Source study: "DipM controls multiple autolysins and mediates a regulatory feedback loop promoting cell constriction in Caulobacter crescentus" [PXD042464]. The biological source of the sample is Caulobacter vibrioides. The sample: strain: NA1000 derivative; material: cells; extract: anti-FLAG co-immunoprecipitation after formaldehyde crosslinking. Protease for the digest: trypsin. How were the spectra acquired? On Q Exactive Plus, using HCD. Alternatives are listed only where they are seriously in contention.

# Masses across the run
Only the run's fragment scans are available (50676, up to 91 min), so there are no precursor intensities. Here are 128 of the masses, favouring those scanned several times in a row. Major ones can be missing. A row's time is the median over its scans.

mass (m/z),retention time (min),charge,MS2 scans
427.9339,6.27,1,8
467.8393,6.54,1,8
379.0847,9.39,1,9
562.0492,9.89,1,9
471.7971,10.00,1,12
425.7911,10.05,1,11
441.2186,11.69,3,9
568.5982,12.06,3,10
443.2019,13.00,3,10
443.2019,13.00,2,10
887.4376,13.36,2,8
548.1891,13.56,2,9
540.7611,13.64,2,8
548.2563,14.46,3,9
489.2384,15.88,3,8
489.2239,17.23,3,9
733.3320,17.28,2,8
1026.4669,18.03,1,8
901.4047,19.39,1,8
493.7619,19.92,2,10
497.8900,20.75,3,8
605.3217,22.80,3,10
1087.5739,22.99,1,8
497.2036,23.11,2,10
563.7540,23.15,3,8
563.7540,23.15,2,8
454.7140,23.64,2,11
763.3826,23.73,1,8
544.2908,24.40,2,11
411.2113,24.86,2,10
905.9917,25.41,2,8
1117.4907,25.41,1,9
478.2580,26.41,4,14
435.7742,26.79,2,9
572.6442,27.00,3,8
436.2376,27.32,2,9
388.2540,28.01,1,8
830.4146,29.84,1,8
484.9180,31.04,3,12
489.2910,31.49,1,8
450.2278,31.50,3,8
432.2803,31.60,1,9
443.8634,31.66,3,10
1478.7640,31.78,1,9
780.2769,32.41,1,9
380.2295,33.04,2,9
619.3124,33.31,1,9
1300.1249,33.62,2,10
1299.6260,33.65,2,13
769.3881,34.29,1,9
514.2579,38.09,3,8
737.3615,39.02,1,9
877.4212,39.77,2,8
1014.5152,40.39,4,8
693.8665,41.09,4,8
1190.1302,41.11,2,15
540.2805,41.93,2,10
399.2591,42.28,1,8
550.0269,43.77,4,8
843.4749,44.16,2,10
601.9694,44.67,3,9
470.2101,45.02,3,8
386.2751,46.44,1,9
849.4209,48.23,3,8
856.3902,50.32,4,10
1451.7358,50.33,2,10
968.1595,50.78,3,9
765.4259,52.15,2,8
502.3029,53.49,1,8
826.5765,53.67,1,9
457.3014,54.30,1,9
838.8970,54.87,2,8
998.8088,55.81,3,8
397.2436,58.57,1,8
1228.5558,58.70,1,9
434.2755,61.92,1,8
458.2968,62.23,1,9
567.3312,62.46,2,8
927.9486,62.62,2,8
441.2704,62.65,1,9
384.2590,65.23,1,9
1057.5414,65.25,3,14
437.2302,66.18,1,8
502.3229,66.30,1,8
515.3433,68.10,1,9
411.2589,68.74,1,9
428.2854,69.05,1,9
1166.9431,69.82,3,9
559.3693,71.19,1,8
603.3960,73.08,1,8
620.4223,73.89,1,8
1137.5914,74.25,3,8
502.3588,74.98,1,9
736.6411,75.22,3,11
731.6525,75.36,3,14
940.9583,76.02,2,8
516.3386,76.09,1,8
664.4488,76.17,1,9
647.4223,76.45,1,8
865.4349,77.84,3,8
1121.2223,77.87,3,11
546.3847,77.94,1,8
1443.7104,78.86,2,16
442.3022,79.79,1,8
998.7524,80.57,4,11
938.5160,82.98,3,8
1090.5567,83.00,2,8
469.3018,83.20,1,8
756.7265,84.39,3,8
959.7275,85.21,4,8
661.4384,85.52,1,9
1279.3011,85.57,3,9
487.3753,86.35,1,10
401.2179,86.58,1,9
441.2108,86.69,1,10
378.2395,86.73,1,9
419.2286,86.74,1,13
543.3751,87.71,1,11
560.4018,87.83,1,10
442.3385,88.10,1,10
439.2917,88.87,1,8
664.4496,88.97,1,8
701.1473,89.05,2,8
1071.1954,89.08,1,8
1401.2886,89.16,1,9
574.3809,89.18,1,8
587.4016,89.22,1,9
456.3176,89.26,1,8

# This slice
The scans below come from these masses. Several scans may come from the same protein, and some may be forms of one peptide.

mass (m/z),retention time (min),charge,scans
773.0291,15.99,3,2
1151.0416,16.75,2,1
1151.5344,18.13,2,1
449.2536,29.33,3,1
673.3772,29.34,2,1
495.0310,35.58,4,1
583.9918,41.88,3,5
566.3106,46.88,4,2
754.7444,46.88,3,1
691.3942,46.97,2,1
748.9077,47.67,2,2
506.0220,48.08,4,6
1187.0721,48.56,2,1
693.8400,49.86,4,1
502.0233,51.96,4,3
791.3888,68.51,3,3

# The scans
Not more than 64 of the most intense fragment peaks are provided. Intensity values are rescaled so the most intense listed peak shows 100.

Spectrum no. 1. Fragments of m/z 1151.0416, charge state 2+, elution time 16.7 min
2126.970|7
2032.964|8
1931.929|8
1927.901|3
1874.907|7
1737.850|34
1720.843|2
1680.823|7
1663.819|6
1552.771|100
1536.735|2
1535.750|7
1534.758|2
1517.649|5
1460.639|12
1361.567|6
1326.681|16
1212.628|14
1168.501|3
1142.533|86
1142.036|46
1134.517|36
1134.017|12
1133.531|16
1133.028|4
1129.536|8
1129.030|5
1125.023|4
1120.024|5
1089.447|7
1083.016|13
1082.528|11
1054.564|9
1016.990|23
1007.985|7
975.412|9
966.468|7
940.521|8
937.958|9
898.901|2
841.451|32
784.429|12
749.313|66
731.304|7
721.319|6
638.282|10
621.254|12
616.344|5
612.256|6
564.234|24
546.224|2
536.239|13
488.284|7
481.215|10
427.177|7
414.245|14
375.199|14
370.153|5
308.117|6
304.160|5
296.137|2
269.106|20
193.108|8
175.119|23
Explained peaks: 175.119 is y(1) | 304.160 is y(2) | 375.199 is y(3) | 488.284 is y(4) | 616.344 is y(5) | 784.429 is y(7) | 841.451 is y(8) | 940.521 is y(9) | 1054.564 is y(10) | 1212.628 is y(12) | 1326.681 is y(13) | 1552.771 is y(15) | 1680.823 is y(16) | 1737.850 is y(17) | 1874.907 is y(18) | 937.958 is y(18)^2+ | 1931.929 is y(19) | 966.468 is y(19)^2+ | 2032.964 is y(20) | 1016.990 is y(20)^2+ | 1082.528 is y(21)^2+ | 269.106 is b(2) | 370.153 is b(3) | 427.177 is b(4) | 564.234 is b(5) | 621.254 is b(6) | 749.313 is b(7) | 975.412 is b(9) | 1089.447 is b(10) | 1361.567 is b(13) | 1460.639 is b(14) | 1517.649 is b(15) | 2126.970 is b(21) | 1534.758 is y(15)-H2O | 1535.750 is y(15)-NH3 | 1663.819 is y(16)-NH3 | 1720.843 is y(17)-NH3 | 1007.985 is y(20)-H2O^2+ | 546.224 is b(5)-H2O | 731.304 is b(7)-H2O | 898.901 is b(18)-NH3^2+ | 536.239 is a(5) | 721.319 is a(7) | 1142.036 is p-H2O^2+ | 1142.533 is p-NH3^2+ | 296.137 is int TGH
Possible sequences:
  HMTGHGQPENGTNVGPAQIAER [99%]
Protein: beta-glucosidase (CCNA_03149, A0A0H3CBJ4)

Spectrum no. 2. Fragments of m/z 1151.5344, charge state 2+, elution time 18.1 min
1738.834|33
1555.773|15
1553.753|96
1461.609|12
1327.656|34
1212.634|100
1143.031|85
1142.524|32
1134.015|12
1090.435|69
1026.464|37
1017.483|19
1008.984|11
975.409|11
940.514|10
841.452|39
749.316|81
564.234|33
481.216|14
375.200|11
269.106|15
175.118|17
Relative to scan 1, this peptide measures about 0.99 Da heavier. Shared peaks include that scan's b(5), b(7), b(9), y(1), y(3), y(8), y(9) and y(12). Shifted by that mass: scan 1's b(10) to 1090.435, b(14) to 1461.609, y(13) to 1327.656, y(15) to 1553.753, y(17) to 1738.834.
Explained peaks: 175.118 is y(1) | 375.200 is y(3) | 841.452 is y(8) | 940.514 is y(9) | 1212.634 is y(12) | 1327.656 is y(13) | 1553.753 is y(15) | 1738.834 is y(17) | 1017.483 is y(20)^2+ | 269.106 is b(2) | 564.234 is b(5) | 749.316 is b(7) | 975.409 is b(9) | 1090.435 is b(10) | 1461.609 is b(14) | 1142.524 is p-H2O^2+ | 1143.031 is p-NH3^2+
Possible sequences:
  HMTGHGQPEN(deam)GTNVGPAQIAER [90%]
Protein: beta-glucosidase (CCNA_03149, A0A0H3CBJ4)

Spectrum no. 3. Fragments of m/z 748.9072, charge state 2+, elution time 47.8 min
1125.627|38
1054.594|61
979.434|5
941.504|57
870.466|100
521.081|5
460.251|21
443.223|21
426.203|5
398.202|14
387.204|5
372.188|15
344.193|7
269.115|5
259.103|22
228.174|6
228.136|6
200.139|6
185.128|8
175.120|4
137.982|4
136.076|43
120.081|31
Explained peaks: 460.251 is y(4) | 870.466 is y(8) | 941.504 is y(9) | 1054.594 is y(10) | 1125.627 is y(11) | 259.103 is b(3) | 372.188 is b(4) | 443.223 is b(5) | 426.203 is b(5)-NH3 | 344.193 is a(4) | 185.128 is int LA | 200.139 is int NL-CO | 228.136 is int NL
Possible sequences:
  GSNLALAPVVDVARD [99%]
Protein: beta-glucosidase (CCNA_03149, A0A0H3CBJ4)

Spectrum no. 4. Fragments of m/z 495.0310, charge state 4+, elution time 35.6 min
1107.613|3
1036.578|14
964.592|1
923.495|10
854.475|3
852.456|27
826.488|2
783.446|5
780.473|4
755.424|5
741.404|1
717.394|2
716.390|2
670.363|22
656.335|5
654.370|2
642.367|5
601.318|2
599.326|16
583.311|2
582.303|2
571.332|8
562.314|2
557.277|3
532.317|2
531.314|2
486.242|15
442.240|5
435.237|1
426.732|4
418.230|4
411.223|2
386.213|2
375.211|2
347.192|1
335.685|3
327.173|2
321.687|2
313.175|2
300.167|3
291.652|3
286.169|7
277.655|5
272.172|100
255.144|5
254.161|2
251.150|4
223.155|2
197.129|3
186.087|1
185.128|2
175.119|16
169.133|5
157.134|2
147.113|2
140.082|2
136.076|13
Explained peaks: 175.119 is y(1) | 272.172 is y(2) | 562.314 is y(10)^2+ | 375.211 is y(10)^3+ | 654.370 is y(12)^2+ | 486.242 is b(5) | 599.326 is b(6) | 300.167 is b(6)^2+ | 670.363 is b(7) | 335.685 is b(7)^2+ | 783.446 is b(8) | 254.161 is y(2)-H2O | 255.144 is y(2)-NH3 | 582.303 is b(6)-NH3 | 291.652 is b(6)-NH3^2+ | 327.173 is b(7)-NH3^2+ | 571.332 is a(6) | 642.367 is a(7) | 157.134 is int LA-CO | 169.133 is int PV-CO | 185.128 is int LA | 197.129 is int PV | 411.223 is int PVVD | 442.240 is int DVAR
Possible sequences:
  ARGSNLALAPVVDVARDPR [90%]
Protein: beta-glucosidase (CCNA_03149, A0A0H3CBJ4)
Likely interfering peptide: HITTFYGQLAAEK (3+, m/z 493.59): 147.113 is y(1) | 251.150 is b(2) | 347.192 is y(3) | 418.230 is y(4) | 531.314 is y(5) | 716.390 is y(7)

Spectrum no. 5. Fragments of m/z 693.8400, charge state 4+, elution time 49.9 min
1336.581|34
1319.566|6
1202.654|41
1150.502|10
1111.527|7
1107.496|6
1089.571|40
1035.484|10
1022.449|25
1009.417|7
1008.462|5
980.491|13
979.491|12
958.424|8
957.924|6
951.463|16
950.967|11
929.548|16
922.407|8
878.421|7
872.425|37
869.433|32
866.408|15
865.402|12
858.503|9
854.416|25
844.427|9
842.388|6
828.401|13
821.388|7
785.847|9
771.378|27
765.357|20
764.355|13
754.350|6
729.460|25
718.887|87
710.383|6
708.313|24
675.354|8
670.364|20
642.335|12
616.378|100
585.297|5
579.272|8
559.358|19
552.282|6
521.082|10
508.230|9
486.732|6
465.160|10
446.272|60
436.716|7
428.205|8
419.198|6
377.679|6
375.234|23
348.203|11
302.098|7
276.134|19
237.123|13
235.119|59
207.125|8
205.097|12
Explained peaks: 375.234 is y(3) | 446.272 is y(4) | 559.358 is y(5) | 616.378 is y(6) | 729.460 is y(7) | 858.503 is y(8) | 929.548 is y(9) | 1089.571 is y(10) | 1202.654 is y(11) | 670.364 is y(12)^2+ | 718.887 is y(13)^2+ | 869.433 is y(16)^2+ | 950.967 is y(17)^2+ | 642.335 is b(5) | 771.378 is b(6) | 872.425 is b(7) | 436.716 is b(7)^2+ | 1035.484 is b(8) | 1336.581 is b(11) | 785.847 is b(13)^2+ | 842.388 is b(14)^2+ | 922.407 is b(15)^2+ | 957.924 is b(16)^2+ | 1022.449 is b(17)^2+ | 1107.496 is b(19)^2+ | 754.350 is b(6)-NH3 | 377.679 is b(6)-NH3^2+ | 854.416 is b(7)-H2O | 428.205 is b(7)-NH3^2+ | 708.313 is b(12)-H2O^2+ | 844.427 is a(7) | 207.125 is int PH-CO | 235.119 is int PH | 302.098 is int GED | 348.203 is int PHL | 465.160 is int YGED | 508.230 is int PHLC(cam) | 579.272 is int PHLC(cam)A | 951.463 is y(17)^2+ isotope | 958.424 is b(16)^2+ isotope
Possible sequences:
  WGRIEETYGEDPHLC(cam)AEIGLASIR [99%]
Protein: beta-glucosidase (CCNA_03149, A0A0H3CBJ4)

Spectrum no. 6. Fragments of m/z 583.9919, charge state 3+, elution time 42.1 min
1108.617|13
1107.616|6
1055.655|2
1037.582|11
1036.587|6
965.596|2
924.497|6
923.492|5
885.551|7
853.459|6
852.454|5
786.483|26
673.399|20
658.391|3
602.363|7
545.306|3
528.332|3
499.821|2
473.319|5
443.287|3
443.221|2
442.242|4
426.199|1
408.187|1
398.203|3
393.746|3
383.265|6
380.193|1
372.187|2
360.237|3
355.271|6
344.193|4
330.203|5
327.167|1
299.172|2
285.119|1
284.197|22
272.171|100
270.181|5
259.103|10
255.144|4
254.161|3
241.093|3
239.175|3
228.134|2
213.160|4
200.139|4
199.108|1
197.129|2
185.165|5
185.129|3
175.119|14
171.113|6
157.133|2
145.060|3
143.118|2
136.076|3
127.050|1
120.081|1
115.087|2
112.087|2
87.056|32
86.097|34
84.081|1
Against scan 4, this peptide measures about 227.14 Da lighter. Shared peaks include scan 4's y(1) and y(2). Moved by the same mass: that scan's b(5) to 259.103 (b(3) here), b(6) to 372.187 (b(4) here), b(7) to 443.221 (b(5) here).
Explained peaks: 175.119 is y(1) | 272.171 is y(2) | 145.060 is b(2) | 259.103 is b(3) | 372.187 is b(4) | 443.221 is b(5) | 254.161 is y(2)-H2O | 255.144 is y(2)-NH3 | 127.050 is b(2)-H2O | 241.093 is b(3)-H2O | 426.199 is b(5)-NH3 | 344.193 is a(4) | 299.172 is int NLA | 442.242 is int DVAR | 86.097 is immonium L/I | 87.056 is immonium N | 112.087 is immonium R-NH3
Possible sequences:
  GSNLALAPVVDVARDPR [90%]
Protein: beta-glucosidase (CCNA_03149, A0A0H3CBJ4)

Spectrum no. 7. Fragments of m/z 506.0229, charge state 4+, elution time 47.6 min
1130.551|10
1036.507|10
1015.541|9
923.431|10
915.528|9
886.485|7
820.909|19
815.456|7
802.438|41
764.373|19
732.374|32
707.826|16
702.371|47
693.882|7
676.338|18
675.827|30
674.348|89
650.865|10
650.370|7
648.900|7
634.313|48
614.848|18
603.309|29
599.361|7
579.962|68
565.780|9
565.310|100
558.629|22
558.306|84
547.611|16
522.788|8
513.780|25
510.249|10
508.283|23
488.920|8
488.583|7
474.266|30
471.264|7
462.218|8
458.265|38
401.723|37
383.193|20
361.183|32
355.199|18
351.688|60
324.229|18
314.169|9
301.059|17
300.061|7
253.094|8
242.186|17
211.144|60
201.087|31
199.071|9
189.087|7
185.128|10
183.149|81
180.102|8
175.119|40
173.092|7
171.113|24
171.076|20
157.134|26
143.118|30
Explained peaks: 175.119 is y(1) | 508.283 is y(4) | 565.310 is y(5) | 702.371 is y(6) | 351.688 is y(6)^2+ | 815.456 is y(7) | 886.485 is y(8) | 1015.541 is y(9) | 1130.551 is y(10) | 565.780 is y(10)^2+ | 634.313 is y(11)^2+ | 707.826 is y(12)^2+ | 764.373 is y(13)^2+ | 820.909 is y(14)^2+ | 547.611 is y(14)^3+ | 579.962 is y(15)^3+ | 171.113 is b(2) | 675.827 is y(12)-CH4SO^2+ | 732.374 is y(13)-CH4SO^2+ | 143.118 is a(2) | 314.169 is int EAL | 324.229 is int IPL | 471.264 is int PLLM(ox)
Possible sequences:
  LGIPLLM(ox)HDEALHGYVAR [99%]
Protein: beta-glucosidase (CCNA_03149, A0A0H3CBJ4)
Likely interfering peptide: ESALAELKAELGER (3+, m/z 505.94): 361.183 is y(3) | 474.266 is y(4) | 603.309 is y(5) | 674.348 is y(6) | 802.438 is y(7) | 915.528 is y(8)

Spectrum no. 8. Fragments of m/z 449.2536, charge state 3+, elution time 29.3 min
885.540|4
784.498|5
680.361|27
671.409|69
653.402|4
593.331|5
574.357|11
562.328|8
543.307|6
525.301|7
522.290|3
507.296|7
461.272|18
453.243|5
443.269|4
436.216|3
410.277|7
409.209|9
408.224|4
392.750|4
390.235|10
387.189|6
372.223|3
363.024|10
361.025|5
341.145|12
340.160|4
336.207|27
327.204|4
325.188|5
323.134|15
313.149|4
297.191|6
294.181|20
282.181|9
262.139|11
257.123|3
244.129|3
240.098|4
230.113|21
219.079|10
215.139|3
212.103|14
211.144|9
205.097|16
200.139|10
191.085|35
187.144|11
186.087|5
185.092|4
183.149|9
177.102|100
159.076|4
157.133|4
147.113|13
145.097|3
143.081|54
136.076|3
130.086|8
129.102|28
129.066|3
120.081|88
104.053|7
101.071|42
Explained peaks: 147.113 is y(1) | 262.139 is y(2) | 390.235 is y(3) | 461.272 is y(4) | 574.357 is y(5) | 671.409 is y(6) | 336.207 is y(6)^2+ | 784.498 is y(7) | 392.750 is y(7)^2+ | 885.540 is y(8) | 443.269 is y(8)^2+ | 205.097 is b(2) | 129.102 is y(1)-H2O | 130.086 is y(1)-NH3 | 244.129 is y(2)-H2O | 372.223 is y(3)-H2O | 653.402 is y(6)-H2O | 327.204 is y(6)-H2O^2+ | 562.328 is y(11)-H2O^2+ | 177.102 is a(2) | 129.066 is int GA | 183.149 is int LP-CO | 186.087 is int QG | 187.144 is int TL-CO | 200.139 is int AK | 211.144 is int LP | 212.103 is int GAT-H2O | 215.139 is int TL | 230.113 is int GAT | 257.123 is int QGA | 282.181 is int PLA | 410.277 is int PLAK | 525.301 is int PLAKD | 101.071 is immonium Q | 120.081 is immonium F
Possible sequences:
  GFQGATLPLAKDK [99%]
Protein: beta-glucosidase (CCNA_03149, A0A0H3CBJ4)
Likely interfering peptide: SMSAIDFK (2+, m/z 449.72): 219.079 is b(2) | 294.181 is y(2) | 409.209 is y(3) | 522.290 is y(4) | 593.331 is y(5) | 680.361 is y(6)

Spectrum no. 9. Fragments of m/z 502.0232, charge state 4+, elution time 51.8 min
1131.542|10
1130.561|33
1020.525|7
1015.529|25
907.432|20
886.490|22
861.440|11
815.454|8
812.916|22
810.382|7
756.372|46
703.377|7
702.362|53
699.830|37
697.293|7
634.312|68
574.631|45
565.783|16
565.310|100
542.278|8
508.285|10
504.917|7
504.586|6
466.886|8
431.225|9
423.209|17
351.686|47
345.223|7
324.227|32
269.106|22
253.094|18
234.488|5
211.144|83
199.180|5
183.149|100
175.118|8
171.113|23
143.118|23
Against scan 7, the neutral mass is about 16.00 Da lighter. Shared peaks include that scan's y(6), y(6)^2+, y(7), y(8), y(9), y(10), y(10)^2+ and y(11)^2+. Shifted by that mass, divided by the ion's charge: scan 7's y(12)^2+ to 699.830, y(13)^2+ to 756.372, y(14)^2+ to 812.916, y(14)^3+ to 542.278, y(15)^3+ to 574.631.
Explained peaks: 175.118 is y(1) | 345.223 is y(3) | 508.285 is y(4) | 565.310 is y(5) | 702.362 is y(6) | 351.686 is y(6)^2+ | 815.454 is y(7) | 886.490 is y(8) | 1015.529 is y(9) | 1130.561 is y(10) | 565.783 is y(10)^2+ | 634.312 is y(11)^2+ | 423.209 is y(11)^3+ | 699.830 is y(12)^2+ | 466.886 is y(12)^3+ | 756.372 is y(13)^2+ | 504.586 is y(13)^3+ | 812.916 is y(14)^2+ | 542.278 is y(14)^3+ | 861.440 is y(15)^2+ | 574.631 is y(15)^3+ | 431.225 is y(15)^4+ | 171.113 is b(2) | 143.118 is a(2) | 183.149 is int IP-CO | 211.144 is int IP | 253.094 is int HD | 269.106 is int MH | 324.227 is int IPL | 504.917 is y(13)^3+ isotope
Possible sequences:
  LGIPLLMHDEALHGYVAR [99%]
Protein: beta-glucosidase (CCNA_03149, A0A0H3CBJ4)

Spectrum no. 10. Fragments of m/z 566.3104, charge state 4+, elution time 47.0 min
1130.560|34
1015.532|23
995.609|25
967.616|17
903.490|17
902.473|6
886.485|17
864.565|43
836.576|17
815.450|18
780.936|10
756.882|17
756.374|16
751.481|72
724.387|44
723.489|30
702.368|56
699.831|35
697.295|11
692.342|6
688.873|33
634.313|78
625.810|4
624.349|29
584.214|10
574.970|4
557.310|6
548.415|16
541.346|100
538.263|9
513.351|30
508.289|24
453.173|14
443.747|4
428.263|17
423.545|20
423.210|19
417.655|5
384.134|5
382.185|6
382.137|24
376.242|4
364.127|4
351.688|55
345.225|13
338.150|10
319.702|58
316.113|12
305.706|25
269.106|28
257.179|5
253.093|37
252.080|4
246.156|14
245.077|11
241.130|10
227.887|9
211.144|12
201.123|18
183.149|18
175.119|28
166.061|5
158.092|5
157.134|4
Against scan 9, the neutral mass is about 257.15 Da heavier. The peaks in common include that scan's y(7), y(8), y(9), y(10), y(11)^2+, y(11)^3+, y(12)^2+ and y(13)^2+. Shifted by that mass: that scan's b(2) to 428.263 (b(4) here).
Explained peaks: 175.119 is y(1) | 246.156 is y(2) | 345.225 is y(3) | 508.289 is y(4) | 702.368 is y(6) | 351.688 is y(6)^2+ | 815.450 is y(7) | 886.485 is y(8) | 443.747 is y(8)^2+ | 1015.532 is y(9) | 1130.560 is y(10) | 634.313 is y(11)^2+ | 423.210 is y(11)^3+ | 699.831 is y(12)^2+ | 756.374 is y(13)^2+ | 428.263 is b(4) | 541.346 is b(5) | 319.702 is b(6)^2+ | 751.481 is b(7) | 376.242 is b(7)^2+ | 864.565 is b(8) | 995.609 is b(9) | 624.349 is b(11)^2+ | 688.873 is b(12)^2+ | 724.387 is b(13)^2+ | 780.936 is b(14)^2+ | 158.092 is y(1)-NH3 | 241.130 is b(2)-NH3 | 513.351 is a(5) | 723.489 is a(7) | 836.576 is a(8) | 967.616 is a(9) | 183.149 is int IP-CO | 211.144 is int IP | 245.077 is int DE | 253.093 is int HD | 269.106 is int MH | 316.113 is int DEA | 364.127 is int HDE-H2O | 382.137 is int HDE | 384.134 is int MHD | 453.173 is int HDEA | 423.545 is y(11)^3+ isotope | 756.882 is y(13)^2+ isotope
Possible sequences:
  TRLGIPLLMHDEALHGYVAR [99%]
Protein: beta-glucosidase (CCNA_03149, A0A0H3CBJ4)

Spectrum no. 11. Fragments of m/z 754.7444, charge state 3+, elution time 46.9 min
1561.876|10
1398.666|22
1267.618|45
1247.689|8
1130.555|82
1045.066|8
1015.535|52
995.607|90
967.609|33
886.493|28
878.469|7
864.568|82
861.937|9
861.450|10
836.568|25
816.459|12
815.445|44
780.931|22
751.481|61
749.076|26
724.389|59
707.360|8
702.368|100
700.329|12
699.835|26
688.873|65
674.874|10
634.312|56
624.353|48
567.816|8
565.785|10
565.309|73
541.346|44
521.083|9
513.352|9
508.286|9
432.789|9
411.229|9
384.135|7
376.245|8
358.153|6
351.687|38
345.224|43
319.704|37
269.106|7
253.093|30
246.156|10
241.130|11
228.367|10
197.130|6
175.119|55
Same neutral mass as scan 10, in a different charge state and at about the same time. Shared peaks include scan 10's y(6), y(6)^2+, y(7), y(8), y(9), y(10), y(11)^2+ and y(12)^2+.
Explained peaks: 175.119 is y(1) | 246.156 is y(2) | 345.224 is y(3) | 508.286 is y(4) | 565.309 is y(5) | 702.368 is y(6) | 351.687 is y(6)^2+ | 815.445 is y(7) | 886.493 is y(8) | 1015.535 is y(9) | 1130.555 is y(10) | 565.785 is y(10)^2+ | 1267.618 is y(11) | 634.312 is y(11)^2+ | 1398.666 is y(12) | 699.835 is y(12)^2+ | 861.450 is y(15)^2+ | 541.346 is b(5) | 319.704 is b(6)^2+ | 751.481 is b(7) | 376.245 is b(7)^2+ | 864.568 is b(8) | 432.789 is b(8)^2+ | 995.607 is b(9) | 1247.689 is b(11) | 624.353 is b(11)^2+ | 688.873 is b(12)^2+ | 724.389 is b(13)^2+ | 780.931 is b(14)^2+ | 241.130 is b(2)-NH3 | 411.229 is b(4)-NH3 | 513.352 is a(5) | 836.568 is a(8) | 967.609 is a(9) | 749.076 is p-NH3^3+ | 253.093 is int HD | 269.106 is int MH | 358.153 is int HGY | 384.135 is int MHD | 707.360 is int PLLMHD
Possible sequences:
  TRLGIPLLMHDEALHGYVAR [99%]
Protein: beta-glucosidase (CCNA_03149, A0A0H3CBJ4)

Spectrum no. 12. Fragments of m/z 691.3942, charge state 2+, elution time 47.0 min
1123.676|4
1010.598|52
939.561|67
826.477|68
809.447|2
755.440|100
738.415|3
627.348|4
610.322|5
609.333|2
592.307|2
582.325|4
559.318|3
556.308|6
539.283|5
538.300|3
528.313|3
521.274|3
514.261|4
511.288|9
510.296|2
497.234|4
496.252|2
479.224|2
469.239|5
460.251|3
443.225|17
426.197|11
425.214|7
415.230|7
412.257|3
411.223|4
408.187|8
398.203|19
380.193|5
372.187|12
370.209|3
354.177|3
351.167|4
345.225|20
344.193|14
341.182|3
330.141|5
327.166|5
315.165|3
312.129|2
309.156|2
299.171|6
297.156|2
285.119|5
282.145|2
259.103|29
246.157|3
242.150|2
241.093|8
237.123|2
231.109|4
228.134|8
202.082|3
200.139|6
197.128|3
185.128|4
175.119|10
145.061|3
Against scan 3, this peptide measures about 115.03 Da lighter. The peaks in common include that scan's b(3), b(4) and b(5). Shifted by that mass: scan 3's y(4) to 345.225 (y(3) here), y(8) to 755.440 (y(7) here), y(9) to 826.477 (y(8) here), y(10) to 939.561 (y(9) here), y(11) to 1010.598 (y(10) here).
Explained peaks: 175.119 is y(1) | 246.157 is y(2) | 345.225 is y(3) | 460.251 is y(4) | 559.318 is y(5) | 755.440 is y(7) | 826.477 is y(8) | 939.561 is y(9) | 1010.598 is y(10) | 1123.676 is y(11) | 145.061 is b(2) | 259.103 is b(3) | 372.187 is b(4) | 443.225 is b(5) | 556.308 is b(6) | 627.348 is b(7) | 738.415 is y(7)-NH3 | 809.447 is y(8)-NH3 | 241.093 is b(3)-H2O | 354.177 is b(4)-H2O | 425.214 is b(5)-H2O | 426.197 is b(5)-NH3 | 538.300 is b(6)-H2O | 539.283 is b(6)-NH3 | 609.333 is b(7)-H2O | 610.322 is b(7)-NH3 | 231.109 is a(3) | 344.193 is a(4) | 415.230 is a(5) | 528.313 is a(6) | 185.128 is int LA | 197.128 is int PV | 200.139 is int NL-CO | 202.082 is int SN | 228.134 is int NL | 297.156 is int SNL-H2O | 299.171 is int NLA | 315.165 is int SNL | 411.223 is int PVVD | 412.257 is int NLAL
Possible sequences:
  GSNLALAPVVDVAR [99%]
Protein: beta-glucosidase (CCNA_03149, A0A0H3CBJ4)

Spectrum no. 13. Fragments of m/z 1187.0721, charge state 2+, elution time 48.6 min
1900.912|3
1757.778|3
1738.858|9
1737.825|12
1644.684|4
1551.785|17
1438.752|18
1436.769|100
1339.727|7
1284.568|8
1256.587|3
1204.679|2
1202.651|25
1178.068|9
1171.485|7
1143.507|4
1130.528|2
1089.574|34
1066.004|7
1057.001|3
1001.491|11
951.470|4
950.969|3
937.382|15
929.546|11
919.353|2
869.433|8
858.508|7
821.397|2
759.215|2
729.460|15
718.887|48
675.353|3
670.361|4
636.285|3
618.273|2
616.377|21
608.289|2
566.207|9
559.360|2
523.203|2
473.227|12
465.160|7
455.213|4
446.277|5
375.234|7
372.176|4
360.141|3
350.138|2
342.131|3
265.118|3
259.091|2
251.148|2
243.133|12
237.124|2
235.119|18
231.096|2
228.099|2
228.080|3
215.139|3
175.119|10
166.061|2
Relative to scan 5, this peptide measures about 399.20 Da lighter. The peaks in common include that scan's y(8), y(9), y(10), y(11), y(12)^2+, y(13)^2+, y(16)^2+ and y(17)^2+. Moved by the same mass: scan 5's b(5) to 243.133 (b(2) here), b(6) to 372.176 (b(3) here), b(7) to 473.227 (b(4) here), b(8) to 636.285 (b(5) here), b(11) to 937.382 (b(8) here).
Explained peaks: 175.119 is y(1) | 375.234 is y(3) | 446.277 is y(4) | 559.360 is y(5) | 616.377 is y(6) | 729.460 is y(7) | 858.508 is y(8) | 929.546 is y(9) | 1089.574 is y(10) | 1202.651 is y(11) | 1339.727 is y(12) | 670.361 is y(12)^2+ | 1436.769 is y(13) | 718.887 is y(13)^2+ | 1551.785 is y(14) | 1737.825 is y(16) | 869.433 is y(16)^2+ | 1900.912 is y(17) | 950.969 is y(17)^2+ | 1001.491 is y(18)^2+ | 1066.004 is y(19)^2+ | 1130.528 is y(20)^2+ | 243.133 is b(2) | 372.176 is b(3) | 473.227 is b(4) | 636.285 is b(5) | 937.382 is b(8) | 1171.485 is b(10) | 1284.568 is b(11) | 1644.684 is b(14) | 1757.778 is b(15) | 1057.001 is y(19)-H2O^2+ | 455.213 is b(4)-H2O | 618.273 is b(5)-H2O | 919.353 is b(8)-H2O | 215.139 is a(2) | 608.289 is a(5) | 1256.587 is a(11) | 1178.068 is p-H2O^2+ | 231.096 is int ET | 235.119 is int PH | 237.124 is int TY-CO | 251.148 is int HL | 259.091 is int EE | 265.118 is int TY | 342.131 is int EDP | 360.141 is int EET | 465.160 is int YGED | 523.203 is int EETY | 951.470 is y(17)^2+ isotope
Possible sequences:
  IEETYGEDPHLC(cam)AEIGLASIR [99%]
Protein: beta-glucosidase (CCNA_03149, A0A0H3CBJ4)

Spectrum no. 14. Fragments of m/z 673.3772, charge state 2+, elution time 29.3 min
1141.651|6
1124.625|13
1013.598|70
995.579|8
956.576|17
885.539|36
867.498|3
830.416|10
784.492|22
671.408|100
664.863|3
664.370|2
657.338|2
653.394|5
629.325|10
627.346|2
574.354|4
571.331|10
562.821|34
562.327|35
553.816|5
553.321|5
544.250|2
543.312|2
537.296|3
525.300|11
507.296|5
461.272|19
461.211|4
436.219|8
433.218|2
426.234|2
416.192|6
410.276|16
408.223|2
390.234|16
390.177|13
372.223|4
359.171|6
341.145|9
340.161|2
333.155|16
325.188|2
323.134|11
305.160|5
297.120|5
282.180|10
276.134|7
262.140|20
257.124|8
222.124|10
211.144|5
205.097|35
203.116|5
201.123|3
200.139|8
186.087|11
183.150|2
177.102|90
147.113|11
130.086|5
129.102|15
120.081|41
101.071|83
The same neutral mass as scan 8, at another charge and at about the same time. Recurring here: scan 8's y(1), y(2), y(3), y(4), y(5), y(6), y(7) and y(8).
Explained peaks: 147.113 is y(1) | 262.140 is y(2) | 390.234 is y(3) | 461.272 is y(4) | 574.354 is y(5) | 671.408 is y(6) | 784.492 is y(7) | 885.539 is y(8) | 956.576 is y(9) | 1013.598 is y(10) | 1141.651 is y(11) | 571.331 is y(11)^2+ | 205.097 is b(2) | 333.155 is b(3) | 390.177 is b(4) | 461.211 is b(5) | 129.102 is y(1)-H2O | 130.086 is y(1)-NH3 | 372.223 is y(3)-H2O | 653.394 is y(6)-H2O | 995.579 is y(10)-H2O | 1124.625 is y(11)-NH3 | 562.327 is y(11)-H2O^2+ | 562.821 is y(11)-NH3^2+ | 544.250 is b(6)-H2O | 657.338 is b(7)-H2O | 177.102 is a(2) | 305.160 is a(3) | 433.218 is a(5) | 664.370 is p-H2O^2+ | 664.863 is p-NH3^2+ | 183.150 is int LP-CO | 186.087 is int QG | 200.139 is int AK | 211.144 is int LP | 257.124 is int QGA | 276.134 is int FQ | 282.180 is int PLA | 410.276 is int PLAK | 525.300 is int PLAKD | 101.071 is immonium Q | 120.081 is immonium F
Possible sequences:
  GFQGATLPLAKDK [99%]
Protein: beta-glucosidase (CCNA_03149, A0A0H3CBJ4)

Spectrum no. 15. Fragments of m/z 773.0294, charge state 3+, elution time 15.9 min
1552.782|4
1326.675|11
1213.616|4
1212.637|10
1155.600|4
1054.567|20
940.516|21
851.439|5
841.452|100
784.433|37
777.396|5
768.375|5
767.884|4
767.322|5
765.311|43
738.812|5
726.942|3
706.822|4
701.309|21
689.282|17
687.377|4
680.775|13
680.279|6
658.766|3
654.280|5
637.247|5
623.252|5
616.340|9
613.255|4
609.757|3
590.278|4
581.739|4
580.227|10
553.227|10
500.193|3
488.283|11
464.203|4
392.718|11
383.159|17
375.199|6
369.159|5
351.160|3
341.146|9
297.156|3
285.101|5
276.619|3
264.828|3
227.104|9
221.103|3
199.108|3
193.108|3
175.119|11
Compared with scan 1, this peptide measures about 16.00 Da heavier. The peaks in common include scan 1's y(5), y(7), y(8), y(9), y(10), y(12), y(13) and y(15). Shifted by that mass: scan 1's b(2) to 285.101, b(5) to 580.227, b(6) to 637.247, b(7) to 765.311.
Explained peaks: 175.119 is y(1) | 375.199 is y(3) | 488.283 is y(4) | 616.340 is y(5) | 687.377 is y(6) | 784.433 is y(7) | 392.718 is y(7)^2+ | 841.452 is y(8) | 940.516 is y(9) | 1054.567 is y(10) | 1155.600 is y(11) | 1212.637 is y(12) | 1326.675 is y(13) | 1552.782 is y(15) | 285.101 is b(2) | 580.227 is b(5) | 637.247 is b(6) | 765.311 is b(7) | 383.159 is b(7)^2+ | 553.227 is b(10)^2+ | 581.739 is b(11)^2+ | 689.282 is b(13)^2+ | 738.812 is b(14)^2+ | 767.322 is b(15)^2+ | 767.884 is y(15)-H2O^2+ | 768.375 is y(15)-NH3^2+ | 221.103 is b(2)-CH4SO | 701.309 is b(7)-CH4SO | 623.252 is b(12)-H2O^2+ | 680.279 is b(13)-H2O^2+ | 680.775 is b(13)-NH3^2+ | 199.108 is int PE-CO | 227.104 is int PE | 297.156 is int PAQ | 341.146 is int PEN | 613.255 is int PENGTN
Possible sequences:
  HM(ox)TGHGQPENGTNVGPAQIAER [99%]
Protein: beta-glucosidase (CCNA_03149, A0A0H3CBJ4)

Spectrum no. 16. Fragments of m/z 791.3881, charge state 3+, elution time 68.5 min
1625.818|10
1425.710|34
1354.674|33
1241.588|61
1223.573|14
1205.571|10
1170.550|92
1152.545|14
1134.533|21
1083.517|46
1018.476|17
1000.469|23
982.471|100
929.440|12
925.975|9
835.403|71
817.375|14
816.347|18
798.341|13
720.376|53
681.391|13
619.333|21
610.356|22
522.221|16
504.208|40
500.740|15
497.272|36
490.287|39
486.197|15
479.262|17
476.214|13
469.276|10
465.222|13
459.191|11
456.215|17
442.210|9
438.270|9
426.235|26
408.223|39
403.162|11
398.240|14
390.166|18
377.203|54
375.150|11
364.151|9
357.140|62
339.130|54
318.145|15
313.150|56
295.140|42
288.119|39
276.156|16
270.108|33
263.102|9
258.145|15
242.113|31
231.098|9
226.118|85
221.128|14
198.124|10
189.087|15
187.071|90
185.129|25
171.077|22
Explained peaks: 276.156 is y(2) | 377.203 is y(3) | 490.287 is y(4) | 619.333 is y(5) | 720.376 is y(6) | 835.403 is y(7) | 982.471 is y(8) | 1083.517 is y(9) | 1170.550 is y(10) | 1241.588 is y(11) | 1354.674 is y(12) | 1425.710 is y(13) | 1625.818 is y(15) | 925.975 is y(17)^2+ | 187.071 is b(2) | 288.119 is b(3) | 375.150 is b(4) | 522.221 is b(5) | 1018.476 is b(10) | 258.145 is y(2)-H2O | 1152.545 is y(10)-H2O | 1223.573 is y(11)-H2O | 270.108 is b(3)-H2O | 357.140 is b(4)-H2O | 504.208 is b(5)-H2O | 816.347 is b(8)-H2O | 929.440 is b(9)-H2O | 1000.469 is b(10)-H2O | 171.077 is int TS-H2O | 185.129 is int IA | 189.087 is int TS | 198.124 is int PQ-CO | 226.118 is int PQ | 231.098 is int TE | 263.102 is int FD | 295.140 is int PQS-H2O | 313.150 is int PQS | 364.151 is int TFD | 426.235 is int PQSI | 497.272 is int PQSIA | 610.356 is int PQSIAL
Possible sequences:
  DATSFPQSIALASTFDTELTEK [99%]
Protein: beta-glucosidase (CCNA_03149, A0A0H3CBJ4)

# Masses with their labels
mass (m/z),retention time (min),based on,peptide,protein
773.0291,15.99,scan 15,HM(ox)TGHGQPENGTNVGPAQIAER,beta-glucosidase (A0A0H3CBJ4)
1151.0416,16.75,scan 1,HMTGHGQPENGTNVGPAQIAER,beta-glucosidase (A0A0H3CBJ4)
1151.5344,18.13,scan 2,HMTGHGQPEN(deam)GTNVGPAQIAER,beta-glucosidase (A0A0H3CBJ4)
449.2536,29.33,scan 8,GFQGATLPLAKDK,beta-glucosidase (A0A0H3CBJ4)
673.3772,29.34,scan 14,GFQGATLPLAKDK,beta-glucosidase (A0A0H3CBJ4)
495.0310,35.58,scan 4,ARGSNLALAPVVDVARDPR,beta-glucosidase (A0A0H3CBJ4)
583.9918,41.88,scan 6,GSNLALAPVVDVARDPR,beta-glucosidase (A0A0H3CBJ4)
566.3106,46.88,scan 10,TRLGIPLLMHDEALHGYVAR,beta-glucosidase (A0A0H3CBJ4)
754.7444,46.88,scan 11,TRLGIPLLMHDEALHGYVAR,beta-glucosidase (A0A0H3CBJ4)
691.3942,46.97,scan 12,GSNLALAPVVDVAR,beta-glucosidase (A0A0H3CBJ4)
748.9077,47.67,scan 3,GSNLALAPVVDVARD,beta-glucosidase (A0A0H3CBJ4)
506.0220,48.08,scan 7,LGIPLLM(ox)HDEALHGYVAR,beta-glucosidase (A0A0H3CBJ4)
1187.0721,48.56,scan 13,IEETYGEDPHLC(cam)AEIGLASIR,beta-glucosidase (A0A0H3CBJ4)
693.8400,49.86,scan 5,WGRIEETYGEDPHLC(cam)AEIGLASIR,beta-glucosidase (A0A0H3CBJ4)
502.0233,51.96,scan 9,LGIPLLMHDEALHGYVAR,beta-glucosidase (A0A0H3CBJ4)
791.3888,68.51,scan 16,DATSFPQSIALASTFDTELTEK,beta-glucosidase (A0A0H3CBJ4)

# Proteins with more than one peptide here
- Scans 1, 2, 3, 4, 5, 6, 7, 8, 9, 10, 11, 12, 13, 14, 15 and 16: 11 peptides of beta-glucosidase (CCNA_03149, A0A0H3CBJ4). These scans cover residues 150-191, 202-257 and 264-285 of its 806 residues.